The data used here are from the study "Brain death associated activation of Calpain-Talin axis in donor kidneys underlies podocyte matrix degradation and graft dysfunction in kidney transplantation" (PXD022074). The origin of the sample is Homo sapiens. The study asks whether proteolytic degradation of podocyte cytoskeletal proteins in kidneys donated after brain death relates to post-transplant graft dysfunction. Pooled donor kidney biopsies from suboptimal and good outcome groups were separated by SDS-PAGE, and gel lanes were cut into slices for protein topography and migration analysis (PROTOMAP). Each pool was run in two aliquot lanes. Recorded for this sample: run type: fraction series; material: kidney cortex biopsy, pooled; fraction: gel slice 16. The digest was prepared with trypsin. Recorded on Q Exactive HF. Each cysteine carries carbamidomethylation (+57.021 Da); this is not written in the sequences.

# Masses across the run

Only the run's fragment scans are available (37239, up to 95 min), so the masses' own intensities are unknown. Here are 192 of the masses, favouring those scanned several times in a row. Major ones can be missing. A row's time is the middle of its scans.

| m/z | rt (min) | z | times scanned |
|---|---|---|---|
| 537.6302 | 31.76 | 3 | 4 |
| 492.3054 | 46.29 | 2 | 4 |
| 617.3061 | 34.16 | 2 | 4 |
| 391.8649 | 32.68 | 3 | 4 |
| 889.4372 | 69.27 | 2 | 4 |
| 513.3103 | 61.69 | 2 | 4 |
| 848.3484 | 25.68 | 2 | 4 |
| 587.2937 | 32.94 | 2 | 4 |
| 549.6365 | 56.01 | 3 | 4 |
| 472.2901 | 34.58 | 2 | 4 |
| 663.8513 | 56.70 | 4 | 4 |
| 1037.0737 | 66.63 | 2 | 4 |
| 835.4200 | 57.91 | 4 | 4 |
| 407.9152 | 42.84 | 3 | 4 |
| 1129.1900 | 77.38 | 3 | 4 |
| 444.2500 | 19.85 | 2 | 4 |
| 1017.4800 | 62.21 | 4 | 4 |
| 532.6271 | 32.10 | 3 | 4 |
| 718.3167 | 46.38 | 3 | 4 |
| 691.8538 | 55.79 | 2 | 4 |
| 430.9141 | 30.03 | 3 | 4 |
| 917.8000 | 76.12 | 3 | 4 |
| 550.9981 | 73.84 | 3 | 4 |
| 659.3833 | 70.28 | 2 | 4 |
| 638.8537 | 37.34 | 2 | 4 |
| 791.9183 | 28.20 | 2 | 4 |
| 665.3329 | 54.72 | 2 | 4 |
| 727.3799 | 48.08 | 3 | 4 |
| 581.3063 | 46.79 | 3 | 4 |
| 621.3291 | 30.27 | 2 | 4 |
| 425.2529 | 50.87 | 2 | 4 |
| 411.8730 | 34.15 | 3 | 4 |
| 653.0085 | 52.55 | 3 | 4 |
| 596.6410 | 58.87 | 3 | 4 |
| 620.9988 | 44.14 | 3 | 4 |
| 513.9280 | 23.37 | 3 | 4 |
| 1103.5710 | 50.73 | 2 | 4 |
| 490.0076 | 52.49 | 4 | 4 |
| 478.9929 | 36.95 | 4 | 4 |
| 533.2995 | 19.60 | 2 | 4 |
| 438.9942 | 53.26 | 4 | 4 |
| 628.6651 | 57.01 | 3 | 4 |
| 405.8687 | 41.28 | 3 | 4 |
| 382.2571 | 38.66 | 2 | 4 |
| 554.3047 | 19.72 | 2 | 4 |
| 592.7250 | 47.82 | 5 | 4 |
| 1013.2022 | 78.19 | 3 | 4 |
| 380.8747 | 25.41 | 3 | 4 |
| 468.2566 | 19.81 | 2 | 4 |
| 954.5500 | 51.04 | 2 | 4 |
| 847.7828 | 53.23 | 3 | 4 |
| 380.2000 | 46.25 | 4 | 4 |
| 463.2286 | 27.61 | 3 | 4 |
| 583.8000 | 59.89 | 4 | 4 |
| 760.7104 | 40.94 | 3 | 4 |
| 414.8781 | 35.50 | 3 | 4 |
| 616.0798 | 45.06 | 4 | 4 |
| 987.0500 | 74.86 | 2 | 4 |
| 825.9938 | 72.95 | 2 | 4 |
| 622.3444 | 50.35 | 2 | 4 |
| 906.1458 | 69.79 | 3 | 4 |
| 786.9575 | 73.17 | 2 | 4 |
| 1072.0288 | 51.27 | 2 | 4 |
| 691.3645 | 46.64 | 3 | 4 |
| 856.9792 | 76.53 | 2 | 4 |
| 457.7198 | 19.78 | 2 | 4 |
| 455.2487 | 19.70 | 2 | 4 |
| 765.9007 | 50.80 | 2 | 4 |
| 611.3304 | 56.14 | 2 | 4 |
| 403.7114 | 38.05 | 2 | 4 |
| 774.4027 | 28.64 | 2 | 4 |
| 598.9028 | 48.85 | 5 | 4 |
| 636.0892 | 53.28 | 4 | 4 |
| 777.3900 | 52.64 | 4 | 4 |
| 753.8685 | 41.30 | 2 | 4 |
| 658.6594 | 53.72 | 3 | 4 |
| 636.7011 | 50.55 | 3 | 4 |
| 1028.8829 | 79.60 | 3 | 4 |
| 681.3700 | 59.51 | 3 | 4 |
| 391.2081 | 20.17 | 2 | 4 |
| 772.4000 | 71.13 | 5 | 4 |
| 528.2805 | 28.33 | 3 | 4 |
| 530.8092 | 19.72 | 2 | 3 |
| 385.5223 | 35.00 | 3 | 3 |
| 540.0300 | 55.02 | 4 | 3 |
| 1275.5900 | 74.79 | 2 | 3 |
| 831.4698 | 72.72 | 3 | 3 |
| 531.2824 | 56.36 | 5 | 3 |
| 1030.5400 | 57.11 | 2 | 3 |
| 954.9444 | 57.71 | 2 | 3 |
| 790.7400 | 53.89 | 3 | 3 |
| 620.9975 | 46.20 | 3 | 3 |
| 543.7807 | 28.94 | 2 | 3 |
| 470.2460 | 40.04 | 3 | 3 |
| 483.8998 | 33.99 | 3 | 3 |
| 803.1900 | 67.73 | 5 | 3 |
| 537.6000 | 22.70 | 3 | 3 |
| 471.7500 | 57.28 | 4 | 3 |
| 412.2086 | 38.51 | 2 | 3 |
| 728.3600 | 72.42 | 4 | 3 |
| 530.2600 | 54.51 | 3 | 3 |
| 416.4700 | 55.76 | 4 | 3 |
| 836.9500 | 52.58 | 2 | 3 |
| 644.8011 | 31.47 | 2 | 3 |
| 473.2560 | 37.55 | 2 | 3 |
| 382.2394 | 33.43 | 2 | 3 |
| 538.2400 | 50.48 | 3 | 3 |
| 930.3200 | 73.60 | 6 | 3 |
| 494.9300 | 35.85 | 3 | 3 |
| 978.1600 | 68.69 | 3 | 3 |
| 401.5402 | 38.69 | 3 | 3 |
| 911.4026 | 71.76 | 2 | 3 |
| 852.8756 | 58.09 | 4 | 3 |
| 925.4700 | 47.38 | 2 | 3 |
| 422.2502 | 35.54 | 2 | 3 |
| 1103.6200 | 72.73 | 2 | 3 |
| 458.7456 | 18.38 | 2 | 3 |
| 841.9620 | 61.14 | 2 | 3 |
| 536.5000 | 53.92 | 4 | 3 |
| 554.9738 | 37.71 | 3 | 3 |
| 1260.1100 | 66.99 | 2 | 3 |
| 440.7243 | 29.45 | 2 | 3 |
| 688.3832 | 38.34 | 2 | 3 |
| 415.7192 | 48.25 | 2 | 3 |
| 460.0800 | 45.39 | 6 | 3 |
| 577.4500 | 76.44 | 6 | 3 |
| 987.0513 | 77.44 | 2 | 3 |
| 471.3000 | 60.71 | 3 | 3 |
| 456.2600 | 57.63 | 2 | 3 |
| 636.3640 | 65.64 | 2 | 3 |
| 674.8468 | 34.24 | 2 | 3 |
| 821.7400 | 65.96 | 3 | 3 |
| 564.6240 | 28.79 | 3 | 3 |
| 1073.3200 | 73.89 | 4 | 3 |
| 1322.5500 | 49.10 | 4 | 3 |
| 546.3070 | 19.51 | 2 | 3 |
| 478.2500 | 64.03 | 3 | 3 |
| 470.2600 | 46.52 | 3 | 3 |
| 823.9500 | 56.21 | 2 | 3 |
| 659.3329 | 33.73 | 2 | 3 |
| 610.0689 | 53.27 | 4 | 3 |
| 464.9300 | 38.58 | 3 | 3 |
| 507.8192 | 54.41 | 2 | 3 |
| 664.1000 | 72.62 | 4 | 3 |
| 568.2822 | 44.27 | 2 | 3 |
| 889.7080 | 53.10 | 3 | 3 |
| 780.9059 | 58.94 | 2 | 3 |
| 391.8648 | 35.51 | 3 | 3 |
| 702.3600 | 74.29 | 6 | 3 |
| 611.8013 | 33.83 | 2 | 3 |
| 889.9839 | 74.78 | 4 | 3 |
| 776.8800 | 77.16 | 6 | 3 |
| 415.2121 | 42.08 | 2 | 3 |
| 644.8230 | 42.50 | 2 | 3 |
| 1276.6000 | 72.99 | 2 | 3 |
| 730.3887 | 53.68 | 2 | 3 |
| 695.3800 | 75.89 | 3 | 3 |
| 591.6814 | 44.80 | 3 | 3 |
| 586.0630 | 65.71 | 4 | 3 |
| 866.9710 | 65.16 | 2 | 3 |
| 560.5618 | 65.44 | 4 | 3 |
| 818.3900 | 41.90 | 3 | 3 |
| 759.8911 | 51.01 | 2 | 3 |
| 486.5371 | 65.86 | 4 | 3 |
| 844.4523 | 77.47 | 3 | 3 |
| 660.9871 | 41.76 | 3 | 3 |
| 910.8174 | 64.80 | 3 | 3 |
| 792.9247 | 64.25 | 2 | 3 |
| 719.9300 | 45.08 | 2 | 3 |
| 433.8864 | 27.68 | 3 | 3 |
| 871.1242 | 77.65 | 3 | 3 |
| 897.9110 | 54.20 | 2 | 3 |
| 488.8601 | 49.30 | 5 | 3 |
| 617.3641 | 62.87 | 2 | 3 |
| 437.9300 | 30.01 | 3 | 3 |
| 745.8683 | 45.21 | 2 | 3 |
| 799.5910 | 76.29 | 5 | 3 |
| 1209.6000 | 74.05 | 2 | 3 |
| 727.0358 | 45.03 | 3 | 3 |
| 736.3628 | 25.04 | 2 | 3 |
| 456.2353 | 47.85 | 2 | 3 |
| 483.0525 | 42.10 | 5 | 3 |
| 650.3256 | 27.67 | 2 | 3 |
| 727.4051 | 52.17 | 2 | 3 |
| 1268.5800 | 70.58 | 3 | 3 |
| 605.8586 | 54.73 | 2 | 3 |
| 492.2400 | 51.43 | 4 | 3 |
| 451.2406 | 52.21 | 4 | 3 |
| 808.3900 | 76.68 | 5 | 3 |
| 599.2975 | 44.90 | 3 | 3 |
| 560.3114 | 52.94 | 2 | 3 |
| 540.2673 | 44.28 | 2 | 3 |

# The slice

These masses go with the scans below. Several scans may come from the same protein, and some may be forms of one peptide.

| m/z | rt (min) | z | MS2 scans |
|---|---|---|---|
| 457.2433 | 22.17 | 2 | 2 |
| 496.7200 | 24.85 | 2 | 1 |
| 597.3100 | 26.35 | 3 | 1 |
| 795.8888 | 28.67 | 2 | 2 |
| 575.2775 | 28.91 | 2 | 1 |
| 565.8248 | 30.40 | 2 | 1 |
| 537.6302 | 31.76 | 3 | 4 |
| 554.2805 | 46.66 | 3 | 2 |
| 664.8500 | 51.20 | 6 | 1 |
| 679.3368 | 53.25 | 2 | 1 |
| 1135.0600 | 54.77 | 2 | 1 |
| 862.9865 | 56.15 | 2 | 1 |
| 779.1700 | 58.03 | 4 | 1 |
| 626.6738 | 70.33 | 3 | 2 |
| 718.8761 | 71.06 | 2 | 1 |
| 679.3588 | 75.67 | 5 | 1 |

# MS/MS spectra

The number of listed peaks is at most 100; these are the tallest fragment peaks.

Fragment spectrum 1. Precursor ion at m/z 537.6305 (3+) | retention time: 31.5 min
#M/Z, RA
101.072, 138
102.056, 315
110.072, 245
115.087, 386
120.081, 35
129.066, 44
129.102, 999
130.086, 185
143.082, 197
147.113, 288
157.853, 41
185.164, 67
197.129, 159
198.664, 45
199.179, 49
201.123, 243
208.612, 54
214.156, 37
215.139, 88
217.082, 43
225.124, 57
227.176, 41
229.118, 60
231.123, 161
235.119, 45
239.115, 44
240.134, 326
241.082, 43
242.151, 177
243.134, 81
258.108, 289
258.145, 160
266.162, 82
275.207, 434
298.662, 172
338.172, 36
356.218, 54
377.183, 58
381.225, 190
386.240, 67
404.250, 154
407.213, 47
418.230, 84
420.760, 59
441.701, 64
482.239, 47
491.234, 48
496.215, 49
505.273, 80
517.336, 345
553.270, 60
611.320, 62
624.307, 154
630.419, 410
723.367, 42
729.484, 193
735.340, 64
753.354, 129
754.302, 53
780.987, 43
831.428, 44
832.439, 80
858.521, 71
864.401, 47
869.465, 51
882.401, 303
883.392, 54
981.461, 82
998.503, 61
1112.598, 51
Fragment matches:
101.072,immonium Q
102.056,immonium E
129.102,y(1)-H2O
130.086,y(1)-NH3
147.113,y(1)
630.419,y(5)
729.484,y(6)
882.401,b(8)
981.461,b(9)
Top candidate: LYQADGYAVKELLK (0.50)
Likely interfering peptide: AADLQLEMTQKPHK (3+, m/z 537.28): b(2) 143.082, b(3) 258.108, y(3) 381.225, y(7) 869.465, y(8) 998.503

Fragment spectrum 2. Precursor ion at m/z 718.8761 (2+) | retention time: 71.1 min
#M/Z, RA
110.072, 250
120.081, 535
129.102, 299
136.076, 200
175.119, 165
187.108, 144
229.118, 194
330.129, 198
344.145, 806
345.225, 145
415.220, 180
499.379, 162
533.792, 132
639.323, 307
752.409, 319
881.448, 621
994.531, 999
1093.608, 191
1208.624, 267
Fragment matches:
136.076,immonium Y
175.119,y(1)
229.118,b(2)
330.129,internal DDV
344.145,b(3)
345.225,y(3)
639.323,y(5)
752.409,y(6)
881.448,y(7)
994.531,y(8)
1093.608,y(9)
1208.624,y(10)
Top candidate: IDDVLELYMGIR (0.99)

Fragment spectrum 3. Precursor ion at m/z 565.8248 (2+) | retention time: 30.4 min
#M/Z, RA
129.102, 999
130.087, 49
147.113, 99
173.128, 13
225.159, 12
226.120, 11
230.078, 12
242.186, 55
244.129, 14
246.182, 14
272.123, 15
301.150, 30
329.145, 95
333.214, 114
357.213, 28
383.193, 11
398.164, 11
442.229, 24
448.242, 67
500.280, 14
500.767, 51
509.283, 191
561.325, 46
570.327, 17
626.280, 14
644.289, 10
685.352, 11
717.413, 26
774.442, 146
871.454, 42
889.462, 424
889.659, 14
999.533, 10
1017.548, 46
Fragment matches:
129.102,y(1)-H2O
130.087,y(1)-NH3
147.113,y(1)
225.159,b(2)-NH3
230.078,internal DGG
242.186,b(2)
244.129,internal KD
246.182,y(2)
301.150,internal KDG
329.145,internal DGGV
333.214,y(3)
357.213,b(3)
448.242,y(4)
500.280,y(10)-H2O++
500.767,y(10)-NH3++
509.283,y(10)++
561.325,y(5)
570.327,b(6)
717.413,y(7)
774.442,y(8)
871.454,y(9)-H2O
889.462,y(9)
999.533,y(10)-H2O
1017.548,y(10)
Top candidate: IKDGGVIDSVK (0.99)

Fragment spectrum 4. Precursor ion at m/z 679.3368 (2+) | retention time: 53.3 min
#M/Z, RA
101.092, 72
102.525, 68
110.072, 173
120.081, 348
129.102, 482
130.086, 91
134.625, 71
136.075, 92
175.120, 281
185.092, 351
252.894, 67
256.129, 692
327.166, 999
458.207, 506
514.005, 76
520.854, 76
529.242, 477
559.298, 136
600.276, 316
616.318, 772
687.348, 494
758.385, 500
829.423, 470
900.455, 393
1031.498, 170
Fragment matches:
175.120,y(1)
185.092,b(2)
256.129,b(3)
327.166,b(4)
458.207,b(5)
529.242,b(6)
559.298,y(7)
600.276,b(7)
616.318,y(8)
687.348,y(9)
758.385,y(10)
829.423,y(11)
900.455,y(12)
1031.498,y(13)
Top candidate: [Acetyl]-AAAAMAAAAGGGAGAAR (0.99)

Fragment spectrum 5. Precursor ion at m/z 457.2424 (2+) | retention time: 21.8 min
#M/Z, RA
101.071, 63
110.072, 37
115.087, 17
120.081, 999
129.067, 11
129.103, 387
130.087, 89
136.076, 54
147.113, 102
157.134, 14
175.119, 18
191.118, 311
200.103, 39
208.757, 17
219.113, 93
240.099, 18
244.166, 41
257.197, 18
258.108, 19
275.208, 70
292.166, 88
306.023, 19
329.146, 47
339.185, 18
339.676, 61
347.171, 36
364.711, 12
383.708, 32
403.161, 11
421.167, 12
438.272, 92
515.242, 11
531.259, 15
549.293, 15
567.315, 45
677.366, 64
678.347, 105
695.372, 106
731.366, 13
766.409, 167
Fragment matches:
101.071,immonium Q
120.081,immonium F
129.103,y(1)-H2O
130.087,y(1)-NH3
136.076,immonium Y
147.113,y(1)
191.118,a(2)
200.103,internal AQ
219.113,b(2)
240.099,internal QE-H2O
257.197,y(2)-H2O
258.108,internal QE
275.208,y(2)
292.166,internal YK
329.146,internal AQE
339.185,y(5)-H2O++
339.676,y(5)-NH3++
347.171,b(3)
383.708,y(6)++
438.272,y(3)
567.315,y(4)
677.366,y(5)-H2O
678.347,y(5)-NH3
695.372,y(5)
766.409,y(6)
Top candidate: FAQEYKK (0.99)

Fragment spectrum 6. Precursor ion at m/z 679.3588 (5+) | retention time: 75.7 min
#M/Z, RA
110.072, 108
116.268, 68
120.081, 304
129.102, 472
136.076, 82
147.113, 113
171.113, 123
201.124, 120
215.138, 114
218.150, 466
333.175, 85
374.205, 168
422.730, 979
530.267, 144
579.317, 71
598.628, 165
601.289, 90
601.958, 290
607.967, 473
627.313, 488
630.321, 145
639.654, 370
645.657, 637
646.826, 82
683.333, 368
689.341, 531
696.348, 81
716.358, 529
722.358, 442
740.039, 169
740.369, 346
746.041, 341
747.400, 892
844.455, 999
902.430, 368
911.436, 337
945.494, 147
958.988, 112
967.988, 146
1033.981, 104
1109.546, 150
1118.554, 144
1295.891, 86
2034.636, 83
Fragment matches:
110.072,immonium H
120.081,immonium F
129.102,y(1)-H2O
147.113,y(1)
171.113,internal VA
201.124,y(2)-NH3
215.138,a(2)
218.150,y(2)
333.175,y(3)
374.205,y(7)++
422.730,y(8)++
579.317,y(5)
601.289,b(5)
607.967,b(16)+++
627.313,b(12)-H2O++
645.657,b(17)+++
689.341,b(18)+++
696.348,b(6)-H2O
722.358,b(19)+++
746.041,b(20)+++
747.400,y(7)
844.455,y(8)
902.430,b(16)-H2O++
911.436,b(16)++
945.494,y(9)
958.988,b(17)-H2O++
967.988,b(17)++
1109.546,b(20)-H2O++
1118.554,b(20)++
Top candidate: ELKDDLKGDLSGHFEHLMVALVTPPAVFDAK (0.90)

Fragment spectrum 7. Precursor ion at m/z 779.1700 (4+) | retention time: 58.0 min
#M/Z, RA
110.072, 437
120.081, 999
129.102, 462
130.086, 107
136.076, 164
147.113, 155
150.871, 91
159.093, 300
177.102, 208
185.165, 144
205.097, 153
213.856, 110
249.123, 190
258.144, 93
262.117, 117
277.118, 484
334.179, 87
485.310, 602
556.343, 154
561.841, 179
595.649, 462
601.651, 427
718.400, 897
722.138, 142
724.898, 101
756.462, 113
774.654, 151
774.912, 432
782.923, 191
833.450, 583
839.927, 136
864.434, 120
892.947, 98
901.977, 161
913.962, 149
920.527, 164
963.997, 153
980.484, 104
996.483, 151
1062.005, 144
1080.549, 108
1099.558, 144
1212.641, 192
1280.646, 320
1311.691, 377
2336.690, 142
Fragment matches:
110.072,immonium H
561.841,y(10)++
601.651,y(16)+++
718.400,y(13)++
722.138,y(25)++++
724.898,b(12)++
774.654,parent-H2O++++
774.912,parent-NH3++++
782.923,y(14)++
833.450,y(15)++
839.927,b(14)++
901.977,y(16)++
996.483,b(17)++
1099.558,b(9)
1212.641,b(10)
1311.691,b(11)
Top candidate: LDLERETIELVHTEPTDVAQLPSRVPR (0.90)

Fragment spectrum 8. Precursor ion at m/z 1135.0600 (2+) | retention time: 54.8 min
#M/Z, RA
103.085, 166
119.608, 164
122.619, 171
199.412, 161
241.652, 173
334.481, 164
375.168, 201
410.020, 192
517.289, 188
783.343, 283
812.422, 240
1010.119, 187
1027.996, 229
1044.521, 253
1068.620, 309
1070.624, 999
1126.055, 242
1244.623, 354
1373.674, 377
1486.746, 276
Fragment matches:
375.168,b(3)
517.289,y(4)
783.343,b(7)
812.422,y(14)++
1027.996,y(18)++
1044.521,y(9)
1126.055,parent-H2O++
1244.623,y(11)
1373.674,y(12)
1486.746,y(13)
Top candidate: TICVGDHIESINGENIVGWR (0.90)

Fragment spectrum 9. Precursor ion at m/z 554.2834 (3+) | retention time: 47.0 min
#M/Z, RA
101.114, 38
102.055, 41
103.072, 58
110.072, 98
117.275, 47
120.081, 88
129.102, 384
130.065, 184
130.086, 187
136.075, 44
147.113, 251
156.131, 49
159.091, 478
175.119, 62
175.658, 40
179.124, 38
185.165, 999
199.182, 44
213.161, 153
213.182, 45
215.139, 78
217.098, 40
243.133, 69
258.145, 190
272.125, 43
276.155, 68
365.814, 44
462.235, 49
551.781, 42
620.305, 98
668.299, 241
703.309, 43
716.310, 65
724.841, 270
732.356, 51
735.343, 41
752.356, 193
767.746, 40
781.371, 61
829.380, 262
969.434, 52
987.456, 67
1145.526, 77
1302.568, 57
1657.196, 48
Fragment matches:
102.055,immonium E
129.102,y(1)-H2O
130.086,y(1)-NH3
147.113,y(1)
159.091,immonium W
185.165,a(2)
213.161,b(2)
258.145,y(2)-H2O
276.155,y(2)
462.235,y(3)
620.305,y(5)
668.299,y(10)++
724.841,y(11)++
735.343,y(6)
781.371,y(12)++
Top candidate: VIIWREEN[Deamidated]GTWEK (0.98)

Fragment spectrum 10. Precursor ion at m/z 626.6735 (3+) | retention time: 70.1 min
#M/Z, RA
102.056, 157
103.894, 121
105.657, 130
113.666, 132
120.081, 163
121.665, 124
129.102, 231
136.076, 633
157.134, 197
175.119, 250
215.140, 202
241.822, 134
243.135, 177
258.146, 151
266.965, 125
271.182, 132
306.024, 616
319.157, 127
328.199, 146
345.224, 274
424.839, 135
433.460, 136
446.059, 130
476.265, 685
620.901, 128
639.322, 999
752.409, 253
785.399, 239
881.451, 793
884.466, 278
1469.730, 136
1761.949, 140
Relative to scan 2, the neutral mass is about 441.26 Da heavier. Recurring here: that scan's y(1), y(3), y(5), y(6) and y(7). Moved by the same mass: scan 2's b(3) to 785.399 (b(7) here).
Fragment matches:
102.056,immonium E
136.076,immonium Y
157.134,a(2)
175.119,y(1)
215.140,internal IE-CO
243.135,internal IE
258.146,internal EK
328.199,y(3)-NH3
345.224,y(3)
476.265,y(4)
639.322,y(5)
752.409,y(6)
785.399,b(7)
881.451,y(7)
884.466,b(8)
Top candidate: AIEKIDDVLELYMGIR (0.99)

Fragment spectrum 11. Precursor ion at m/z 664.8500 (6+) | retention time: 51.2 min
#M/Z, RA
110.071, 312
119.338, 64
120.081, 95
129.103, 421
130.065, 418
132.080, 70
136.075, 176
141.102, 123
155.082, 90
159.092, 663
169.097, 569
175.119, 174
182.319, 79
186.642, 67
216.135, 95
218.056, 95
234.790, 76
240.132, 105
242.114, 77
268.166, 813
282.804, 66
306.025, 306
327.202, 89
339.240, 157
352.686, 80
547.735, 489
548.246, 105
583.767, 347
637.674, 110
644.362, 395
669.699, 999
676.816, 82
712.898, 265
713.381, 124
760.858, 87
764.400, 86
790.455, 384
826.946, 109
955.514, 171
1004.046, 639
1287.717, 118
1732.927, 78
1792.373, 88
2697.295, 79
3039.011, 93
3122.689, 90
Fragment matches:
110.071,immonium H
136.075,immonium Y
141.102,internal AP-CO
155.082,internal PG
159.092,immonium W
169.097,internal AP
175.119,y(1)
240.132,internal APA
242.114,internal PGS
268.166,internal PAV
548.246,b(10)++
583.767,b(11)++
644.362,y(11)++
669.699,y(18)+++
676.816,b(13)++
712.898,y(12)++
760.858,b(14)-H2O++
764.400,b(7)
790.455,y(6)
826.946,y(14)++
955.514,y(17)++
1004.046,y(18)++
1287.717,y(11)
Top candidate: INNAHTIGCNAVSWAPAVVPGSLIDHPSGQKPNYIKR isolated at M+2 (0.90)

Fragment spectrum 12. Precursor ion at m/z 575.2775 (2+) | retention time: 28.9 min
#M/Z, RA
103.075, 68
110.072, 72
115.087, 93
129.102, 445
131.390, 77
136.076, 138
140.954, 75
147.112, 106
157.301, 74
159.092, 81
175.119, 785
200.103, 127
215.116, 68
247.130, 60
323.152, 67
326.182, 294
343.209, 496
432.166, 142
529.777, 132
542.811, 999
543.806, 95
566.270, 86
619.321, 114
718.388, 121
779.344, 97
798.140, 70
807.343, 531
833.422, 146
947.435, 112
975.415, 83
Fragment matches:
175.119,y(1)
326.182,y(3)-NH3
343.209,y(3)
432.166,b(3)
566.270,parent-H2O++
619.321,y(5)
718.388,y(6)
807.343,b(6)
833.422,y(7)
Top candidate: CRDVFEPAR (0.99)

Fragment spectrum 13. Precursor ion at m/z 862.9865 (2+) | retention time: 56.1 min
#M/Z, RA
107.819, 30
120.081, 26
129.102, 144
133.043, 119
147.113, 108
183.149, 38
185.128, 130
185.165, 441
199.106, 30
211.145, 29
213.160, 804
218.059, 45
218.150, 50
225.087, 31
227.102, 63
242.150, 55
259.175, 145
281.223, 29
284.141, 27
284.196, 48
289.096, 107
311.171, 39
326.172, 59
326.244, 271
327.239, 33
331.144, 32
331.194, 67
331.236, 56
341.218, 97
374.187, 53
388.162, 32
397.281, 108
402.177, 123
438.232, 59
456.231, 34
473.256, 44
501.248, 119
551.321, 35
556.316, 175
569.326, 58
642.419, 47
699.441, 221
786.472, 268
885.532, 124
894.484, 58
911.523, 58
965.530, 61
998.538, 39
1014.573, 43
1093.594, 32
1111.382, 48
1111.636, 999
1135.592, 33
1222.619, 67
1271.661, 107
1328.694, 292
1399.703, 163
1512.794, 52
Fragment matches:
129.102,y(1)-H2O
133.043,immonium C(cam)
147.113,y(1)
185.128,internal LA
185.165,a(2)
199.106,internal PT
213.160,b(2)
218.059,internal GC
218.150,y(2)
227.102,internal PE
242.150,internal LAG
284.196,internal VLA
289.096,internal AGC
326.172,internal PEV
326.244,b(3)
331.236,y(3)
341.218,internal VLAG
397.281,b(4)
556.316,y(11)++
642.419,y(6)
699.441,y(7)
786.472,y(8)
885.532,y(9)
1014.573,y(10)
1111.636,y(11)
1271.661,y(12)
1328.694,y(13)
1512.794,y(15)
Top candidate: IVLAGCPEVSGPTLLAK (0.99)

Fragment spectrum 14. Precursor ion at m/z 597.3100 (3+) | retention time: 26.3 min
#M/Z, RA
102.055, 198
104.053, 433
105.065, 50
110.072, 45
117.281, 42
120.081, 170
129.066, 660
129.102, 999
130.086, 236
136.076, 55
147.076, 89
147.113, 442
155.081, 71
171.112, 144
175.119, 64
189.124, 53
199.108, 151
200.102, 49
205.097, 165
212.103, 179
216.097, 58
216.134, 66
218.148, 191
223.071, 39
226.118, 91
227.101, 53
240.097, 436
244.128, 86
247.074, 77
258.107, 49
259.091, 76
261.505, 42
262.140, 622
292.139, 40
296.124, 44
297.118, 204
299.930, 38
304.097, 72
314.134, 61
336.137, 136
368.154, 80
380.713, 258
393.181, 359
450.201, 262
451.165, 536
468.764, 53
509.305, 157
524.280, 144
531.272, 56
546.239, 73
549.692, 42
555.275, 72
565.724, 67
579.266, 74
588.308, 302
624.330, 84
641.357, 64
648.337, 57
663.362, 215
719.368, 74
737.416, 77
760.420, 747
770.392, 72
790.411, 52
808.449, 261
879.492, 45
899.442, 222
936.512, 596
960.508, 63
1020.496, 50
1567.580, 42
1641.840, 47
Fragment matches:
102.055,immonium E
104.053,immonium M
129.102,y(1)-H2O
130.086,y(1)-NH3
147.113,y(1)
199.108,b(2)-NH3
216.134,b(2)
218.148,y(2)
226.118,internal GPA
296.124,internal PSE-H2O
314.134,internal PSE
380.713,y(7)++
524.280,b(6)-H2O
555.275,b(11)-H2O++
624.330,b(7)-NH3
641.357,b(7)
663.362,y(6)
760.420,y(7)
770.392,b(8)
899.442,b(9)
1020.496,y(9)
Top candidate: SKGPATVEEMPSETKAK (0.90)

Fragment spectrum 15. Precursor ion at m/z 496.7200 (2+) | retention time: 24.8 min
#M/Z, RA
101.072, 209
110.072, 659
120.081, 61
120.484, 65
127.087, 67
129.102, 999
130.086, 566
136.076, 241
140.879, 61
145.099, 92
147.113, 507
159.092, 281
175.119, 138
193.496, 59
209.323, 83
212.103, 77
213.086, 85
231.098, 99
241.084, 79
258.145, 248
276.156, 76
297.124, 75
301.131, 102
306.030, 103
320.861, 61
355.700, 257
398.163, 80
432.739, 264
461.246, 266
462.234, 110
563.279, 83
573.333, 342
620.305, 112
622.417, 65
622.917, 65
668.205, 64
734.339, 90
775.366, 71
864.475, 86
Against scan 9, the neutral mass is about 668.40 Da lighter. Shared peaks include that scan's y(1), y(2), y(3) and y(5).
Fragment matches:
129.102,y(1)-H2O
130.086,y(1)-NH3
147.113,y(1)
159.092,immonium W
231.098,a(2)
241.084,b(2)-H2O
258.145,y(2)-H2O
276.156,y(2)
462.234,y(3)
563.279,y(4)
620.305,y(5)
734.339,y(6)
Top candidate: EENGTWEK (0.99)

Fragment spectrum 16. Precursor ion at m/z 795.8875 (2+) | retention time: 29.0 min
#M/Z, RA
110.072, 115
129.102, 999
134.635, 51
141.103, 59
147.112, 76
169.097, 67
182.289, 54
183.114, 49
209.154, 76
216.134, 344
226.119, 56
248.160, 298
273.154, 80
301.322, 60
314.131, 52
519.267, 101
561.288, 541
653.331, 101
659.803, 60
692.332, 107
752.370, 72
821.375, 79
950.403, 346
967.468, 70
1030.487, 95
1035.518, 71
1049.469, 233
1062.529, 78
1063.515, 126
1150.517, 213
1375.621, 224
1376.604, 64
Fragment matches:
129.102,y(1)-H2O
141.103,internal PA-CO
147.112,y(1)
169.097,internal PA
216.134,b(2)
226.119,internal GPA
248.160,y(2)
273.154,b(3)
314.131,internal PSE
561.288,y(5)
659.803,y(12)++
692.332,y(6)
752.370,y(14)++
821.375,y(7)
950.403,y(8)
1030.487,b(10)
1049.469,y(9)
1150.517,y(10)
1375.621,y(13)
Top candidate: SKGPATVEEMPSETK (0.99)

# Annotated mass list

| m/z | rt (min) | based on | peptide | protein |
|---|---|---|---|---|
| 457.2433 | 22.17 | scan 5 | FAQEYKK | ADPRS |
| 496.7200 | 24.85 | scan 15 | EENGTWEK | SEC13 |
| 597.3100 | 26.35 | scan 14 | SKGPATVEEMPSETKAK | GIPC2 |
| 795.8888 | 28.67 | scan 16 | SKGPATVEEMPSETK | GIPC2 |
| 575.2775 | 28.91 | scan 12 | CRDVFEPAR | ADPRS |
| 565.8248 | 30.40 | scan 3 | IKDGGVIDSVK | GIPC2 |
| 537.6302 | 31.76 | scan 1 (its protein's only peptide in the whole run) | LYQADGYAVKELLK (uncertain) | CLUAP1, if the peptide is right (rests on one peptide) |
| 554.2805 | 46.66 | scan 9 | VIIWREEN[Deamidated]GTWEK | SEC13 |
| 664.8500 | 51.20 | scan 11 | INNAHTIGCNAVSWAPAVVPGSLIDHPSGQKPNYIKR isolated at M+2 | SEC13 |
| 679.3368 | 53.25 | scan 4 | [Acetyl]-AAAAMAAAAGGGAGAAR | ADPRS |
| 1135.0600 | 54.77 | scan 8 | TICVGDHIESINGENIVGWR | GIPC2 |
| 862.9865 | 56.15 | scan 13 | IVLAGCPEVSGPTLLAK | L3HYPDH |
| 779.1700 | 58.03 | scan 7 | LDLERETIELVHTEPTDVAQLPSRVPR | TWF2 |
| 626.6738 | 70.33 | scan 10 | AIEKIDDVLELYMGIR | GIPC2 |
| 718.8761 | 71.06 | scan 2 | IDDVLELYMGIR | GIPC2 |
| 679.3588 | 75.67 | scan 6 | ELKDDLKGDLSGHFEHLMVALVTPPAVFDAK | ANXA3 |

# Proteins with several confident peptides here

- Scans 2, 3, 8, 10, 14 and 16: 6 peptides of PDZ domain-containing protein GIPC2 (GIPC2, Q8TF65). These scans cover residues 144-174 and 229-261 of its 315 residues.
- Scans 4, 5 and 12: 3 peptides of ADP-ribosylhydrolase ARH3 (ADPRS, Q9NX46). These scans cover residues 2-18, 104-110 and 132-140 of its 363 residues.
- Scans 9, 11 and 15: 3 peptides of Protein SEC13 homolog (SEC13, P55735). These scans cover residues 83-95 and 145-181 of its 322 residues.